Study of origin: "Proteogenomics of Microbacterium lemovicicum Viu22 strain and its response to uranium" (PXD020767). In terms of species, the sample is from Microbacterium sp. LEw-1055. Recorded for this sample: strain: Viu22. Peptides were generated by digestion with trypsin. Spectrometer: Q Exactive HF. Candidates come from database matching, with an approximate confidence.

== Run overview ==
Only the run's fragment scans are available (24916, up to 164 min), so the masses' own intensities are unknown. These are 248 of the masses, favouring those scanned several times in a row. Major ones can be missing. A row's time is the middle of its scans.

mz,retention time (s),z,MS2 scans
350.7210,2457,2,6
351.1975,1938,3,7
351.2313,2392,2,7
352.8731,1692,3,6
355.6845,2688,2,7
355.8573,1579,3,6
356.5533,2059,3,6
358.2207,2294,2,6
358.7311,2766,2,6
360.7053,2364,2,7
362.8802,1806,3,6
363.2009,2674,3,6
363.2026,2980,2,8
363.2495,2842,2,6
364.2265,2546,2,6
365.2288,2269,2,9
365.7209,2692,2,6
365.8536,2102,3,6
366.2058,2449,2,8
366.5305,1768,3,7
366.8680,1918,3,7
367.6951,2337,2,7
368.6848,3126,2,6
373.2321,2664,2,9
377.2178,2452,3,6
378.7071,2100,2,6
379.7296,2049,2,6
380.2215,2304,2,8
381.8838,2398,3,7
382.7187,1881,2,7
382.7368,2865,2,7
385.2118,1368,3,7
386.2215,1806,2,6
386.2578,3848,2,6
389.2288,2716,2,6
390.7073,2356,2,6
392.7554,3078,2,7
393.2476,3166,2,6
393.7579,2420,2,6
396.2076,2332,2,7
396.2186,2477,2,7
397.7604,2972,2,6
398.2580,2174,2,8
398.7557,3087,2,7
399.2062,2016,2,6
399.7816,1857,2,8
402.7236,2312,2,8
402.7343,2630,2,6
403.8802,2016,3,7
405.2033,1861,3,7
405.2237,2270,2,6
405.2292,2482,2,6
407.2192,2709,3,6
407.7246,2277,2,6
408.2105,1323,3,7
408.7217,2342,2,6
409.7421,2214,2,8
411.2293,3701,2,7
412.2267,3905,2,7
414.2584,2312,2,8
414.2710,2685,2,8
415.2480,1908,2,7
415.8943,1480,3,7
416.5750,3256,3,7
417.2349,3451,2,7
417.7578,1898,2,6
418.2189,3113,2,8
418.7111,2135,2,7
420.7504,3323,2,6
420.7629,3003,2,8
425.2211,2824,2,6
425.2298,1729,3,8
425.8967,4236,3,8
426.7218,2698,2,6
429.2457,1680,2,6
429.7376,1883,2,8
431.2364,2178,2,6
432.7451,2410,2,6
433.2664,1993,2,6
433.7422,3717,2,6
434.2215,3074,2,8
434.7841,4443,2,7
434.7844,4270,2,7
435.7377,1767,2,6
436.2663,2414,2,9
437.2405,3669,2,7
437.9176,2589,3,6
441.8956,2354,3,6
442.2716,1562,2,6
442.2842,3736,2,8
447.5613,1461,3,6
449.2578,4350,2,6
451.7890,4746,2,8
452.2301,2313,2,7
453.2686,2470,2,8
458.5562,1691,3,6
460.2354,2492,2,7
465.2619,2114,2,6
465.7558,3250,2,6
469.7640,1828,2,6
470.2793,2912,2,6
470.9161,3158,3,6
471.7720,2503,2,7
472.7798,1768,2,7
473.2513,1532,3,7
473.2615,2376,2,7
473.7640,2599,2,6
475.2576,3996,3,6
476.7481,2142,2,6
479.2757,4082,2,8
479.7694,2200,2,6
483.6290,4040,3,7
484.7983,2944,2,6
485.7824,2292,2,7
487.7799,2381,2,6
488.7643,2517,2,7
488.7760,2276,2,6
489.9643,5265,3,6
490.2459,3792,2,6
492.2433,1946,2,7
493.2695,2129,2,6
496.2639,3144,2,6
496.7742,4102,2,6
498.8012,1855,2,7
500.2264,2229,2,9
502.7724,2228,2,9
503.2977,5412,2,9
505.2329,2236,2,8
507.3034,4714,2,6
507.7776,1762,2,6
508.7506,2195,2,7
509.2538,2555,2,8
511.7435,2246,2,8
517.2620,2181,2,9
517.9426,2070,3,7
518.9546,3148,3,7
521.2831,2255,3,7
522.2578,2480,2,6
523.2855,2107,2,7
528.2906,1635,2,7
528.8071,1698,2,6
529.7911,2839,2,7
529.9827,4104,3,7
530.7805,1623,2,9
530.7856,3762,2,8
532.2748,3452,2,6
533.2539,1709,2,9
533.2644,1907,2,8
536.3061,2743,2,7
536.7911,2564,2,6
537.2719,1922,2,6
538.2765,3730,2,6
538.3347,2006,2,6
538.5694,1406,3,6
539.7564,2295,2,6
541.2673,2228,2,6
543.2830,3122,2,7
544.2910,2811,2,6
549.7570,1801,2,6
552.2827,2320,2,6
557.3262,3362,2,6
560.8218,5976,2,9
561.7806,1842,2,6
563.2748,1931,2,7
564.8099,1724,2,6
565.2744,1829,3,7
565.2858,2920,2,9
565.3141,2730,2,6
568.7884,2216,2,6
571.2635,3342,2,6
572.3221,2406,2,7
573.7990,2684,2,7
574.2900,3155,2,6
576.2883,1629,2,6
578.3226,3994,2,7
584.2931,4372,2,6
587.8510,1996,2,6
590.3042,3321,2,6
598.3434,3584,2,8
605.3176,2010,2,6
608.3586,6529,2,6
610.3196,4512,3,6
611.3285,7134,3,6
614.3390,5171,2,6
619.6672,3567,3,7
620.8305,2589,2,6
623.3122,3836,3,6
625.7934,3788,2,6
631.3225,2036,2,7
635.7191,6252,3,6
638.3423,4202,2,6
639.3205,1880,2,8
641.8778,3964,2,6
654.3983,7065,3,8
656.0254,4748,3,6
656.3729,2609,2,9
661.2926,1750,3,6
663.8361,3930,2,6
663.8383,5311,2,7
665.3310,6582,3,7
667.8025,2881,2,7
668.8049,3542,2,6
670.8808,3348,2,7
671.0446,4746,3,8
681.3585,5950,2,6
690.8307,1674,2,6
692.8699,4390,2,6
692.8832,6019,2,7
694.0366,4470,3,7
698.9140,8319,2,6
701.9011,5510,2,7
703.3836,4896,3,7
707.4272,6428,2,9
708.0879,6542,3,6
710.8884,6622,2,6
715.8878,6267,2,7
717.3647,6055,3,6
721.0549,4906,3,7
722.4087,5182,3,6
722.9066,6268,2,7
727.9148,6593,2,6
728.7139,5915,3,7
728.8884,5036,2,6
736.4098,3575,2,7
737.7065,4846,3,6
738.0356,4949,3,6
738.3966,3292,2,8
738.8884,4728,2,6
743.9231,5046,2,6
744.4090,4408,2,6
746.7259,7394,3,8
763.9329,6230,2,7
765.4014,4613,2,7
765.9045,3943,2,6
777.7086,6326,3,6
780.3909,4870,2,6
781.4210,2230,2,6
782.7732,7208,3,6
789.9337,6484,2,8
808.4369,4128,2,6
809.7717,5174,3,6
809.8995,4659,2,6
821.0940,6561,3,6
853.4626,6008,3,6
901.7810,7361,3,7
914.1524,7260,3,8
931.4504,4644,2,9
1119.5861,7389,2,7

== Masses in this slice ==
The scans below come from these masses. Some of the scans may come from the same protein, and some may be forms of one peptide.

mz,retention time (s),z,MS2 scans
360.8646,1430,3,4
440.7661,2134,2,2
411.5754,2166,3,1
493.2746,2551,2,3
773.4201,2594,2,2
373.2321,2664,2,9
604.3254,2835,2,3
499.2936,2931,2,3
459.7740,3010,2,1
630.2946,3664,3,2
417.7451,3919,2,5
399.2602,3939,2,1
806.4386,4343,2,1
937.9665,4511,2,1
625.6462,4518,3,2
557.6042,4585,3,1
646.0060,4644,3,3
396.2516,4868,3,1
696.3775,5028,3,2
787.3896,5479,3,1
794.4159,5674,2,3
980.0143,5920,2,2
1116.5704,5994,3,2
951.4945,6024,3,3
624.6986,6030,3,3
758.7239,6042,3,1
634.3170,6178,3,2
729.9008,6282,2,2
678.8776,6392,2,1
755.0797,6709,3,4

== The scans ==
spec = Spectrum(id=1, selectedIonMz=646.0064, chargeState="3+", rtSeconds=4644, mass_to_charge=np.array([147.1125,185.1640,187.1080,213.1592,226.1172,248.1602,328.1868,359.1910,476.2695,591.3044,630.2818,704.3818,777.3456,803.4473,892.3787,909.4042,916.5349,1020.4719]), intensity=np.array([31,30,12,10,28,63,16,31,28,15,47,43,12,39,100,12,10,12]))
What each peak is: 147.11: y1 | 248.16: y2 | 476.27: y4 | 704.38: y6 | 803.45: y7 | 916.53: y8 | 630.28: b6 | 777.35: b7 | 892.38: b8 | 1020.47: b9 | 359.19: y3-H2O | 185.16: internal LV-CO | 213.16: internal LV | 328.19: internal VLD
Leading candidate: AGERTDFDKLVLDVETK, probability 0.99
Source protein: DNA-directed RNA polymerase subunit alpha (NMQ05_14460, A0ACD4B485, Microbacterium maritypicum)

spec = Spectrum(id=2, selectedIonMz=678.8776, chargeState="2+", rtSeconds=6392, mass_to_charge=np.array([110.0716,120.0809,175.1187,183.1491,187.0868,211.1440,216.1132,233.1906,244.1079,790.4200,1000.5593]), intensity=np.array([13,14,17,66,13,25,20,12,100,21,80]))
What each peak is: 175.12: y1 | 790.42: y8 | 1000.56: y10 | 244.11: b2 | 216.11: a2 | 183.15: internal IP-CO | 211.14: internal IP
Leading candidate: GWIPLIAGAAMTR, probability 0.90

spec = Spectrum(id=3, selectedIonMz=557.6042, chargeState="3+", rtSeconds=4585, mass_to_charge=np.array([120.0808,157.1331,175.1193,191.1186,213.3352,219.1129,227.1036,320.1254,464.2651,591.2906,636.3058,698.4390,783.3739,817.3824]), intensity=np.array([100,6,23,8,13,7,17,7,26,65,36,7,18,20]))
What each peak is: 175.12: y1 | 464.27: y4 | 636.31: y6 | 783.37: y7 | 591.29: b5 | 817.38: b7 | 191.12: internal FA-CO | 219.11: internal FA | 227.10: internal PE | 320.13: internal FGD | 120.08: immonium F
Leading candidate: RFATDPEAFGDAFAR, probability 0.90

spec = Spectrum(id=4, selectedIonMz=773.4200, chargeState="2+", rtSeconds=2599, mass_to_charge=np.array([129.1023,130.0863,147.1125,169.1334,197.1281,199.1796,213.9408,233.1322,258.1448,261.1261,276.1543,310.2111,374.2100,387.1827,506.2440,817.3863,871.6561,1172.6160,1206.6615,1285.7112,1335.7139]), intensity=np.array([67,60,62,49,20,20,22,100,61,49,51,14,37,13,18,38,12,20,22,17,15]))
What each peak is: 147.11: y1 | 276.15: y2 | 506.24: y4 | 1172.62: y10 | 1285.71: y11 | 261.13: b2 | 374.21: b3 | 129.10: y1-H2O | 130.09: y1-NH3 | 258.14: y2-H2O | 387.18: y3-H2O | 197.13: b2-CH4SO | 310.21: b3-CH4SO | 233.13: a2
Leading candidate: M(ox)LIAQRPTLTEEK, probability 0.90
Source protein: DNA-directed RNA polymerase subunit alpha (NMQ05_14460, A0ACD4B485, Microbacterium maritypicum)

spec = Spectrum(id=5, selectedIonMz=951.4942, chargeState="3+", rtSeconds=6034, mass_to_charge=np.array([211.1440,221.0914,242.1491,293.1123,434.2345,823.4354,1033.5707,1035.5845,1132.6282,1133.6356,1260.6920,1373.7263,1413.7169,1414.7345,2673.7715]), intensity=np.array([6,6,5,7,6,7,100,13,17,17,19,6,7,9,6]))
What each peak is: 434.23: y4 | 823.44: y7 | 1033.57: y9 | 1132.63: y10 | 1260.69: y11 | 211.14: internal PL | 221.09: internal GY | 242.15: internal IQ | 293.11: internal YE | 1133.64: y10 iso1
Leading candidate: SSAGTKPATVETGYEIQVPLFLETGTR, probability 0.60

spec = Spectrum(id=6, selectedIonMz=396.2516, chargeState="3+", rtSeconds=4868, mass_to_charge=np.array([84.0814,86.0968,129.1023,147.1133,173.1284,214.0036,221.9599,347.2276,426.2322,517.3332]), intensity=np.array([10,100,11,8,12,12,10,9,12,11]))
What each peak is: 147.11: y1 | 347.23: y3 | 517.33: y5 | 129.10: y1-H2O | 84.08: immonium K-NH3 | 86.10: immonium L/I
Leading candidate: DKLISLGLSLK, probability 0.90
Source protein: DNA-directed RNA polymerase subunit alpha (NMQ05_14460, A0ACD4B485, Microbacterium maritypicum)

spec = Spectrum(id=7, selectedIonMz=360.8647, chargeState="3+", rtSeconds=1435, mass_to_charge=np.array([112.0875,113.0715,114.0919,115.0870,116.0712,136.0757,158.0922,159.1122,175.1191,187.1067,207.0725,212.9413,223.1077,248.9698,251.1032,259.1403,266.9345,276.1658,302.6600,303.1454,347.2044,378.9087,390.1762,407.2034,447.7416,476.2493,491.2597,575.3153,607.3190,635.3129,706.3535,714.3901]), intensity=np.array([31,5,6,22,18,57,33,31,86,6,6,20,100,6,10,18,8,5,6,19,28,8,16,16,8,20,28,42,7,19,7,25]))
What each peak is: 175.12: y1 | 276.17: y2 | 347.20: y3 | 476.25: y4 | 575.32: y5 | 447.74: y7++ | 491.26: y8++ | 187.11: b2 | 158.09: y1-NH3 | 259.14: y2-NH3 | 714.39: y6-NH3 | 159.11: a2 | 223.11: internal SY-CO | 251.10: internal SY | 407.20: internal SYR | 112.09: immonium R-NH3 | 136.08: immonium Y
Leading candidate: VSYRVEATR, probability 0.99
Source protein: a variant or close relative of DNA-directed RNA polymerase subunit alpha (NMQ05_14460, A0ACD4B485, Microbacterium maritypicum)

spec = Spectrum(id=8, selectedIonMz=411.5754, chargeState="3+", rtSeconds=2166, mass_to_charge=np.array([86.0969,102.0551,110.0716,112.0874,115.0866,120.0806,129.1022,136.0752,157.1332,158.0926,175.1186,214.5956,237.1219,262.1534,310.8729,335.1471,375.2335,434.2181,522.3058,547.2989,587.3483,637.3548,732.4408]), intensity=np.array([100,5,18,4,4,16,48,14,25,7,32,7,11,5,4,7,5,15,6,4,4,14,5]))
What each peak is: 175.12: y1 | 262.15: y2 | 375.23: y3 | 522.31: y4 | 732.44: y6 | 158.09: y1-NH3 | 86.10: immonium L/I | 112.09: immonium R-NH3 | 120.08: immonium F
Leading candidate: TKDRPLFLSR, probability 0.99

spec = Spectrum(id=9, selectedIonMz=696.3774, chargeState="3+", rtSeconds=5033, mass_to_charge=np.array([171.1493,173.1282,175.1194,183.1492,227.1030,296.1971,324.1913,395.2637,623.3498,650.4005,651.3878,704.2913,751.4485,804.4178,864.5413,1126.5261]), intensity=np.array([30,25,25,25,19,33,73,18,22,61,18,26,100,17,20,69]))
What each peak is: 650.40: y5 | 751.45: y6 | 864.54: y7 | 324.19: b3 | 1126.53: b10 | 296.20: a3 | 227.10: internal EP
Leading candidate: (pyro)-QLVVSSERDEPITAYLRK, probability 0.90
Source protein: DNA-directed RNA polymerase subunit alpha (NMQ05_14460, A0ACD4B485, Microbacterium maritypicum)

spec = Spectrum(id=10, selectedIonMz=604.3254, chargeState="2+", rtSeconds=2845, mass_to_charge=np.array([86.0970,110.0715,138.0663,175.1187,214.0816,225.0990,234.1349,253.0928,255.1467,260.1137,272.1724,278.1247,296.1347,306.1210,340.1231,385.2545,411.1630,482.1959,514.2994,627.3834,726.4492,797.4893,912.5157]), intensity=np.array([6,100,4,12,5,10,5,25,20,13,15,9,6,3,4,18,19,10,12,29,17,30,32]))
What each peak is: 175.12: y1 | 272.17: y2 | 385.25: y3 | 514.30: y4 | 627.38: y5 | 726.45: y6 | 797.49: y7 | 912.52: y8 | 296.13: b3 | 411.16: b4 | 482.20: b5 | 255.15: y2-NH3 | 278.12: b3-H2O | 225.10: internal SH | 253.09: internal HD | 340.12: internal SHD | 86.10: immonium L/I | 110.07: immonium H
Leading candidate: ASHDAVIEIPR, probability 0.99

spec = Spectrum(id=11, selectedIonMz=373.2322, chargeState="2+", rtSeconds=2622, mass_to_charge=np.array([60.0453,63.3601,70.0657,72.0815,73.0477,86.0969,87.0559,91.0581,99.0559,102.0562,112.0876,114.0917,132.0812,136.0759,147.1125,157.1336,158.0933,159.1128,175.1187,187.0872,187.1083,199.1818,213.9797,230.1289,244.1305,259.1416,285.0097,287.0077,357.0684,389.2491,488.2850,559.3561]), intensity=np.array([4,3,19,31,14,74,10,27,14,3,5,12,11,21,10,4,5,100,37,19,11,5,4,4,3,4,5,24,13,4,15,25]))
What each peak is: 175.12: y1 | 389.25: y3 | 559.36: y5 | 187.11: b2 | 244.13: b3 | 158.09: y1-NH3 | 259.14: y2-NH3 | 60.05: a1 | 159.11: a2 | 72.08: immonium V | 86.10: immonium L/I | 112.09: immonium R-NH3
Leading candidate: SVGLLTR, probability 0.80

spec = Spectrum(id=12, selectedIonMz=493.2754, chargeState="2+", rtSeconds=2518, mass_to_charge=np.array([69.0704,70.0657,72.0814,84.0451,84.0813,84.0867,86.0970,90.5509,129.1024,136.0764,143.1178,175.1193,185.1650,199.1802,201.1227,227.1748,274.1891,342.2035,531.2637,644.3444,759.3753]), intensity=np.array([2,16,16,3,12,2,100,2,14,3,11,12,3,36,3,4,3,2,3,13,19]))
What each peak is: 175.12: y1 | 531.26: y4 | 644.34: y5 | 759.38: y6 | 227.17: b2 | 342.20: b3 | 199.18: a2 | 84.05: immonium Q-NH3 | 86.10: immonium L/I
Leading candidate: LIDLNNQR, probability 0.99

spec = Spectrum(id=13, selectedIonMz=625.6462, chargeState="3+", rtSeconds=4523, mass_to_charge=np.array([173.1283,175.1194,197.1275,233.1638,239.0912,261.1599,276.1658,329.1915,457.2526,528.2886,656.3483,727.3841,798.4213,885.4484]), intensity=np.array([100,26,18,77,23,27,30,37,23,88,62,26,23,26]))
What each peak is: 175.12: y1 | 329.19: y3 | 457.25: y4 | 528.29: y5 | 656.35: y6 | 727.38: y7 | 798.42: y8 | 885.45: y9 | 261.16: b2 | 233.16: a2
Leading candidate: FLAELEASESAAQAQGPR, probability 0.99

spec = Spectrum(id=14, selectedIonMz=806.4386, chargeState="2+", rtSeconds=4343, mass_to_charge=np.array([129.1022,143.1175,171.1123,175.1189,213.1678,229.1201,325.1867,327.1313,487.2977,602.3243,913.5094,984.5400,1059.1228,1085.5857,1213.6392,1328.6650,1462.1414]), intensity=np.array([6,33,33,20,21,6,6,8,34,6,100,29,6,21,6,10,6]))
What each peak is: 175.12: y1 | 487.30: y4 | 602.32: y5 | 913.51: y8 | 984.54: y9 | 1085.59: y10 | 1213.64: y11 | 1328.67: y12 | 171.11: b2 | 143.12: a2
Leading candidate: AVIDQTAPTLDVVNR, probability 0.99

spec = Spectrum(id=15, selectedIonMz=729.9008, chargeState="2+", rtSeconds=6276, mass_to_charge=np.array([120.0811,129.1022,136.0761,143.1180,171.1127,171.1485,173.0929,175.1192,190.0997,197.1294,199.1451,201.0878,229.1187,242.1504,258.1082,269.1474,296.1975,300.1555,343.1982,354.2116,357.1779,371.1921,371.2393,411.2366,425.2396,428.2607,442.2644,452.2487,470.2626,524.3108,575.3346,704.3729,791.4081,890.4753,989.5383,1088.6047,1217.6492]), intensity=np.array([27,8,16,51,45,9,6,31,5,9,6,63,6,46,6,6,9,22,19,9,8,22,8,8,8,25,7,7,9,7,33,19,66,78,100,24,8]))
What each peak is: 175.12: y1 | 371.24: y3 | 428.26: y4 | 575.33: y5 | 704.37: y6 | 791.41: y7 | 890.48: y8 | 989.54: y9 | 1088.60: y10 | 1217.65: y11 | 171.11: b2 | 242.15: b3 | 371.19: b4 | 470.26: b5 | 354.21: y3-NH3 | 411.24: y4-NH3 | 452.25: b5-H2O | 143.12: a2 | 343.20: a4 | 442.26: a5 | 171.15: internal VV-CO | 173.09: internal AE-CO | 197.13: internal PV | 199.15: internal VV | 201.09: internal AE | 229.12: internal EV | 300.16: internal AEV | 120.08: immonium F
Leading candidate: GLAEVVVSEFGPVR, probability 0.99

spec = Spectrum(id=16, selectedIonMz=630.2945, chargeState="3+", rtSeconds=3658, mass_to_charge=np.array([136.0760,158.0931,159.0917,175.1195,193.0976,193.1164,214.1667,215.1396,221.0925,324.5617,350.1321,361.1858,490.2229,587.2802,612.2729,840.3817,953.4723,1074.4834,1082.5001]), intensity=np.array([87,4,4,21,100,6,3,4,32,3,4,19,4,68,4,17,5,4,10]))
What each peak is: 175.12: y1 | 361.19: y3 | 490.22: y4 | 587.28: y5 | 221.09: b2 | 350.13: b3 | 1074.48: b10 | 158.09: y1-NH3 | 193.10: a2 | 612.27: internal PRADGD | 136.08: immonium Y
Leading candidate: GYEIPRADGDLDPEGER, probability 0.90

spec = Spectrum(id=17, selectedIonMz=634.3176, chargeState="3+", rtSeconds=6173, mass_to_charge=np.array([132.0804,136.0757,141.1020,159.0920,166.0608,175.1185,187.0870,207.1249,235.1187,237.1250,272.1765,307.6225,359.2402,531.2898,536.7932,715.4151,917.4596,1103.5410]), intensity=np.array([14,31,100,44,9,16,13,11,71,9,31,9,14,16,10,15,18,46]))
What each peak is: 175.12: y1 | 359.24: y3 | 531.29: y5 | 715.42: y7 | 917.46: y9 | 1103.54: y10 | 272.18: a2 | 207.12: internal PH-CO | 235.12: internal PH | 136.08: immonium Y | 159.09: immonium W
Leading candidate: LWTYPHWSDALGDALR, probability 0.90

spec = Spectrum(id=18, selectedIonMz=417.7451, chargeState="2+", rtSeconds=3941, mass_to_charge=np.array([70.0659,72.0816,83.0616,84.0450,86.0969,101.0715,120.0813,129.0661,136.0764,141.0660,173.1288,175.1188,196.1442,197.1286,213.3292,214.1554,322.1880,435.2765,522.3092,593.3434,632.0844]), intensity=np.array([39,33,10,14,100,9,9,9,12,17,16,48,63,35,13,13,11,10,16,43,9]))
What each peak is: 175.12: y1 | 322.19: y2 | 435.28: y3 | 522.31: y4 | 593.34: y5 | 101.07: a1 | 214.16: a2 | 84.05: immonium Q-NH3 | 86.10: immonium L/I | 120.08: immonium F
Leading candidate: QLASLFR, probability 0.99

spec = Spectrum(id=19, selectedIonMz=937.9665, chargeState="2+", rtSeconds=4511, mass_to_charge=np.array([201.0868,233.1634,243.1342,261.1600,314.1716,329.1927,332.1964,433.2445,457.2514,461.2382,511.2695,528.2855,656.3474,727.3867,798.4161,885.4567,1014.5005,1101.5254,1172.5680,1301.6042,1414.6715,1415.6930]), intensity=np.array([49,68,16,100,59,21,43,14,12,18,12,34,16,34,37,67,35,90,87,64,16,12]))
The same neutral mass as scan 13, in a different charge state and at about the same time. Recurring here: that scan's b2, y3, y4, y5, y6, y7, y8 and y9.
What each peak is: 329.19: y3 | 457.25: y4 | 528.29: y5 | 656.35: y6 | 727.39: y7 | 798.42: y8 | 885.46: y9 | 1014.50: y10 | 1101.53: y11 | 1172.57: y12 | 1301.60: y13 | 1414.67: y14 | 261.16: b2 | 332.20: b3 | 461.24: b4 | 511.27: y5-NH3 | 233.16: a2 | 433.24: a4 | 201.09: internal AE | 243.13: internal EL | 314.17: internal LAE
Leading candidate: FLAELEASESAAQAQGPR, probability 0.99

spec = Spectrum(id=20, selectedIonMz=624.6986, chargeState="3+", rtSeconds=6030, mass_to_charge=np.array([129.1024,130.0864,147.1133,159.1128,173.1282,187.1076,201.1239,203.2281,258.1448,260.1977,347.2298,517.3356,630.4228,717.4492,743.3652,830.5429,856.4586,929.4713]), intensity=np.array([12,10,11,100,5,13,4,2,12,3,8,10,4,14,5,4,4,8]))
Relative to scan 6, this peptide measures about 685.34 Da heavier. Recurring here: scan 6's y1, y3 and y5.
What each peak is: 147.11: y1 | 260.20: y2 | 347.23: y3 | 517.34: y5 | 630.42: y6 | 717.45: y7 | 830.54: y8 | 187.11: b2 | 929.47: b8 | 129.10: y1-H2O | 130.09: y1-NH3 | 159.11: a2 | 173.13: internal IS-CO | 201.12: internal IS | 258.14: internal SLG
Leading candidate: SVDEVRDKLISLGLSLK, probability 0.99
Source protein: DNA-directed RNA polymerase subunit alpha (NMQ05_14460, A0ACD4B485, Microbacterium maritypicum)

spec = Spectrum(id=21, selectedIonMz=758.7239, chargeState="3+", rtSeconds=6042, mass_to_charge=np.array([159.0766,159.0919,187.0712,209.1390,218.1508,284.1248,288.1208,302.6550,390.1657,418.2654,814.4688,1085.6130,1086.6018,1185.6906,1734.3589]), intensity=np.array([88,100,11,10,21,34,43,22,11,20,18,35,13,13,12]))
What each peak is: 218.15: y2 | 418.27: y4 | 814.47: y8 | 1085.61: y11 | 159.08: b2 | 288.12: b3 | 187.07: internal GE | 284.12: internal PDA | 159.09: immonium W
Leading candidate: TGEWFGFQHVGITPDAITVAK, probability 0.90

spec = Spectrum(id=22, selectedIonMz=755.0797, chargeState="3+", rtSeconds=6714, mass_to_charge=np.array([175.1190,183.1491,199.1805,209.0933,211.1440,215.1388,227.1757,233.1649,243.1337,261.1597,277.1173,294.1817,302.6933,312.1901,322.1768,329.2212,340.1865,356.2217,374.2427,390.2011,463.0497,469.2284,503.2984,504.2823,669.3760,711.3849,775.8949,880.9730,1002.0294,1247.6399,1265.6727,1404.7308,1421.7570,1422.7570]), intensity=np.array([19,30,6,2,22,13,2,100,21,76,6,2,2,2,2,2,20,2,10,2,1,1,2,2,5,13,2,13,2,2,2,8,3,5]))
What each peak is: 175.12: y1 | 1421.76: y13 | 711.38: y13++ | 775.89: y14++ | 880.97: y16++ | 1002.03: y18++ | 261.16: b2 | 374.24: b3 | 669.38: y6-NH3 | 1404.73: y13-NH3 | 233.16: a2 | 183.15: internal PL-CO | 199.18: internal II-CO | 211.14: internal PL | 215.14: internal TI | 227.18: internal II | 243.13: internal IE | 322.18: internal IEP-H2O | 340.19: internal IEP | 469.23: internal EPLE
Leading candidate: FIIEPLEPGFGYTIGNALRR, probability 0.90
Source protein: DNA-directed RNA polymerase subunit alpha (NMQ05_14460, A0ACD4B485, Microbacterium maritypicum)

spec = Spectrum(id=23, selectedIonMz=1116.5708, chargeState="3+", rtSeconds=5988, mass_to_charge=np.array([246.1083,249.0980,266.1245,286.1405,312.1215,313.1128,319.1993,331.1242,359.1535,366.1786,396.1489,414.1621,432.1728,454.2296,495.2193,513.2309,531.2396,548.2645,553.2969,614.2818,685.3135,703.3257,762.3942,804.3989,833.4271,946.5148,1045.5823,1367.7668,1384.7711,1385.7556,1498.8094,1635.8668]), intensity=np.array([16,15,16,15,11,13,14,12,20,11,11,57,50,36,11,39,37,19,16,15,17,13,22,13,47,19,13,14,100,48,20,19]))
What each peak is: 319.20: y3 | 548.26: y5 | 762.39: y7 | 833.43: y8 | 946.51: y9 | 1045.58: y10 | 1384.77: y13 | 1498.81: y14 | 1635.87: y15 | 246.11: b3 | 432.17: b5 | 531.24: b6 | 703.33: b8 | 266.12: y5-NH3++ | 1367.77: y13-NH3 | 414.16: b5-H2O | 513.23: b6-H2O | 614.28: b7-H2O | 685.31: b8-H2O | 286.14: internal GEV | 313.11: internal NDT-H2O | 331.12: internal NDT | 359.15: internal TAAD | 366.18: internal EVH | 454.23: internal NPEL | 553.30: internal PAGVEV
Leading candidate: TGSGEVTAADISAPAGVEVHNPELVIATLNDTAK, probability 0.90
Source protein: a variant or close relative of DNA-directed RNA polymerase subunit alpha (NMQ05_14460, A0ACD4B485, Microbacterium maritypicum)

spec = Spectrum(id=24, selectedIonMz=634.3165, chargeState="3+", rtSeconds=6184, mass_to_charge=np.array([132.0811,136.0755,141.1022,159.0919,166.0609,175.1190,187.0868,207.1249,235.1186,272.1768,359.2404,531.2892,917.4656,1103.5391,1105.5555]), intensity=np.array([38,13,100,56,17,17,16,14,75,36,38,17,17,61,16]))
Same precursor as scan 17 and at about the same time. Shared peaks include that scan's y1, y3, y5, y9 and y10.
What each peak is: 175.12: y1 | 359.24: y3 | 531.29: y5 | 917.47: y9 | 1103.54: y10 | 272.18: a2 | 207.12: internal PH-CO | 235.12: internal PH | 136.08: immonium Y | 159.09: immonium W
Leading candidate: LWTYPHWSDALGDALR, probability 0.90

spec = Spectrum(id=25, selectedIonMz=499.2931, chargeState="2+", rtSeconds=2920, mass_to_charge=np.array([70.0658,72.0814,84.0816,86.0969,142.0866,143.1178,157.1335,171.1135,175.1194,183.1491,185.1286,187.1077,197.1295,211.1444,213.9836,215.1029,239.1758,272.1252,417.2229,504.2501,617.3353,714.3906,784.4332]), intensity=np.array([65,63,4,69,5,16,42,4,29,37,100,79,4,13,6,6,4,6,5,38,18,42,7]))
What each peak is: 175.12: y1 | 417.22: y4 | 504.25: y5 | 617.34: y6 | 714.39: y7 | 185.13: b2 | 157.13: a2 | 143.12: internal AV-CO | 171.11: internal AV | 183.15: internal PL-CO | 197.13: internal VP | 211.14: internal PL | 70.07: immonium P | 72.08: immonium V | 86.10: immonium L/I
Leading candidate: IAVPLSGNAR, probability 0.99

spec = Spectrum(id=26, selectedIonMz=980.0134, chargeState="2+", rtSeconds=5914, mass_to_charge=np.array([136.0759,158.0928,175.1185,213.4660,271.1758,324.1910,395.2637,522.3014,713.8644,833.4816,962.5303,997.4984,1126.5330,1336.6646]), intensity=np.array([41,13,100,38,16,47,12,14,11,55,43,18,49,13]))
Relative to scan 9, the neutral mass is about 128.10 Da lighter. Shared peaks include scan 9's b3 and b10. Moved by the same mass: scan 9's y5 to 522.30 (y4 here).
What each peak is: 175.12: y1 | 522.30: y4 | 833.48: y7 | 962.53: y8 | 324.19: b3 | 997.50: b9 | 1126.53: b10 | 1336.66: b12 | 158.09: y1-NH3 | 271.18: y2-NH3 | 136.08: immonium Y
Leading candidate: (pyro)-QLVVSSERDEPITAYLR, probability 0.90
Source protein: DNA-directed RNA polymerase subunit alpha (NMQ05_14460, A0ACD4B485, Microbacterium maritypicum)

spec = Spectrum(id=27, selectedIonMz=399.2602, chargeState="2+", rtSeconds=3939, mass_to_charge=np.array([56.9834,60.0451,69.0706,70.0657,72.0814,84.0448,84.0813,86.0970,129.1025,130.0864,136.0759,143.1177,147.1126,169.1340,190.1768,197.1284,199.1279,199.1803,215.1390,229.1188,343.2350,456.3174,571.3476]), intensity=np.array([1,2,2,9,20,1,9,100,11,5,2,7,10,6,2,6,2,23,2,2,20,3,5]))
What each peak is: 147.11: y1 | 343.24: y3 | 456.32: y4 | 571.35: y5 | 129.10: y1-H2O | 130.09: y1-NH3 | 199.18: a2 | 169.13: internal PV-CO | 197.13: internal PV | 229.12: internal ID | 70.07: immonium P | 72.08: immonium V | 84.08: immonium K-NH3 | 86.10: immonium L/I
Leading candidate: LIDLPVK, probability 0.99

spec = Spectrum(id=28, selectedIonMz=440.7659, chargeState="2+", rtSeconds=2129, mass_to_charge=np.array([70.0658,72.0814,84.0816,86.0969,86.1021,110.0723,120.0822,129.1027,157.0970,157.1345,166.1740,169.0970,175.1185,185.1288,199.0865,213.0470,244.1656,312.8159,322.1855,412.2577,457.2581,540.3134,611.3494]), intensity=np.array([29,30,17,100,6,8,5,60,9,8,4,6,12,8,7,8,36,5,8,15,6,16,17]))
What each peak is: 244.17: y2 | 412.26: y4 | 540.31: y6 | 611.35: y7 | 157.10: b2 | 129.10: a2 | 157.13: internal LA-CO | 169.10: internal AP | 185.13: internal LA | 70.07: immonium P | 72.08: immonium V | 84.08: immonium K-NH3 | 86.10: immonium L/I
Leading candidate: GVLAGAPAPK, probability 0.99

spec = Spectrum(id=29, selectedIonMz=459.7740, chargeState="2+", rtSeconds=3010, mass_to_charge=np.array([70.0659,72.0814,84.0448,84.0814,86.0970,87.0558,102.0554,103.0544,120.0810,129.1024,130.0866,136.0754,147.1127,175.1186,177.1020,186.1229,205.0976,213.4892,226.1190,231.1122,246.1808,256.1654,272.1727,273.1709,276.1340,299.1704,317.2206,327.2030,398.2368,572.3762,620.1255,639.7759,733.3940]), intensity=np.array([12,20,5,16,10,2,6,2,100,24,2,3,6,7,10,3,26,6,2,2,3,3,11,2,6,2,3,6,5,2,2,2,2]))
What each peak is: 147.11: y1 | 246.18: y2 | 317.22: y3 | 572.38: y6 | 205.10: b2 | 276.13: b3 | 129.10: y1-H2O | 130.09: y1-NH3 | 177.10: a2 | 256.17: internal GVV | 299.17: internal AAGV | 327.20: internal AGVV | 72.08: immonium V | 84.08: immonium K-NH3 | 120.08: immonium F
Leading candidate: FGAAGVVAVK, probability 0.99

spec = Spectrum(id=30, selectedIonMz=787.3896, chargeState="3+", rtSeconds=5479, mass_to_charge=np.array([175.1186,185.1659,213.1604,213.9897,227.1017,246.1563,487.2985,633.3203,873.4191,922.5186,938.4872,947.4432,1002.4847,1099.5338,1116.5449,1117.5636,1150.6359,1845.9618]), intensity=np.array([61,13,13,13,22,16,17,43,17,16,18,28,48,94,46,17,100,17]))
What each peak is: 175.12: y1 | 246.16: y2 | 633.32: y6 | 947.44: y9 | 1116.54: y21++ | 1099.53: b10 | 873.42: y8-NH3 | 213.16: internal VL
Leading candidate: QVDDVLLGC(cam)VSQVGEQSSNVAR, probability 0.90

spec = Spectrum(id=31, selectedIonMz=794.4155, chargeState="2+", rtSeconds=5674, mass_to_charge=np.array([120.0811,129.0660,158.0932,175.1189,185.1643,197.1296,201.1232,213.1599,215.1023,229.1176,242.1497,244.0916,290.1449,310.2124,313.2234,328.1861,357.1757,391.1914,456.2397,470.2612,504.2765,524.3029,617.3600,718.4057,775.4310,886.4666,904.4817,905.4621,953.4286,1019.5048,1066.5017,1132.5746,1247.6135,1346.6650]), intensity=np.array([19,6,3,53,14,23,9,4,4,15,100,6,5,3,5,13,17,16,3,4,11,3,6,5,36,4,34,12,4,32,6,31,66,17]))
What each peak is: 175.12: y1 | 290.14: y2 | 391.19: y3 | 504.28: y4 | 617.36: y5 | 718.41: y6 | 775.43: y7 | 904.48: y8 | 1019.50: y9 | 1132.57: y10 | 1247.61: y11 | 1346.67: y12 | 129.07: b2 | 242.15: b3 | 456.24: b5 | 158.09: y1-NH3 | 886.47: y8-H2O | 185.16: internal LV-CO | 201.12: internal DL-CO | 213.16: internal LV | 215.10: internal VD | 229.12: internal DL | 328.19: internal LVD
Leading candidate: GALVDLDEGTLLTDR, probability 0.99

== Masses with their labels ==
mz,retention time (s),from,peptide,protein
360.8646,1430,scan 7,VSYRVEATR,a variant or close relative of DNA-directed RNA polymerase subunit alpha (A0ACD4B485)
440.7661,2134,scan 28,GVLAGAPAPK,-
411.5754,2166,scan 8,TKDRPLFLSR,-
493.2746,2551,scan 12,LIDLNNQR,-
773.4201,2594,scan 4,M(ox)LIAQRPTLTEEK,DNA-directed RNA polymerase subunit alpha (A0ACD4B485)
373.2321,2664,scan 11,SVGLLTR (uncertain),-
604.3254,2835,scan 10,ASHDAVIEIPR,-
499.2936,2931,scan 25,IAVPLSGNAR,-
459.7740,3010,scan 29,FGAAGVVAVK,-
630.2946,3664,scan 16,GYEIPRADGDLDPEGER,-
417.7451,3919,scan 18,QLASLFR,-
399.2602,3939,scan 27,LIDLPVK,-
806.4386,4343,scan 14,AVIDQTAPTLDVVNR,-
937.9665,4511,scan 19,FLAELEASESAAQAQGPR,-
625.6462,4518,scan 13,FLAELEASESAAQAQGPR,-
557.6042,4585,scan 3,RFATDPEAFGDAFAR,-
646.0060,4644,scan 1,AGERTDFDKLVLDVETK,DNA-directed RNA polymerase subunit alpha (A0ACD4B485)
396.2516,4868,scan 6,DKLISLGLSLK,DNA-directed RNA polymerase subunit alpha (A0ACD4B485)
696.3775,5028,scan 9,(pyro)-QLVVSSERDEPITAYLRK,DNA-directed RNA polymerase subunit alpha (A0ACD4B485)
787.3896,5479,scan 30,QVDDVLLGC(cam)VSQVGEQSSNVAR,-
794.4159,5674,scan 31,GALVDLDEGTLLTDR,-
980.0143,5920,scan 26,(pyro)-QLVVSSERDEPITAYLR,DNA-directed RNA polymerase subunit alpha (A0ACD4B485)
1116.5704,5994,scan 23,TGSGEVTAADISAPAGVEVHNPELVIATLNDTAK,a variant or close relative of DNA-directed RNA polymerase subunit alpha (A0ACD4B485)
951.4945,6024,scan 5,SSAGTKPATVETGYEIQVPLFLETGTR (uncertain),-
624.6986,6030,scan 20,SVDEVRDKLISLGLSLK,DNA-directed RNA polymerase subunit alpha (A0ACD4B485)
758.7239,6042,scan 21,TGEWFGFQHVGITPDAITVAK,-
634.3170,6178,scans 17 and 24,LWTYPHWSDALGDALR,-
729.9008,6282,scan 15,GLAEVVVSEFGPVR,-
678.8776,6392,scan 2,GWIPLIAGAAMTR,-
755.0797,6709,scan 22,FIIEPLEPGFGYTIGNALRR,DNA-directed RNA polymerase subunit alpha (A0ACD4B485)

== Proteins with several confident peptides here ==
- Scans 1, 4, 6, 7, 9, 20, 22, 23 and 26: 9 peptides of DNA-directed RNA polymerase subunit alpha (NMQ05_14460, A0ACD4B485, Microbacterium maritypicum) or of its close relatives.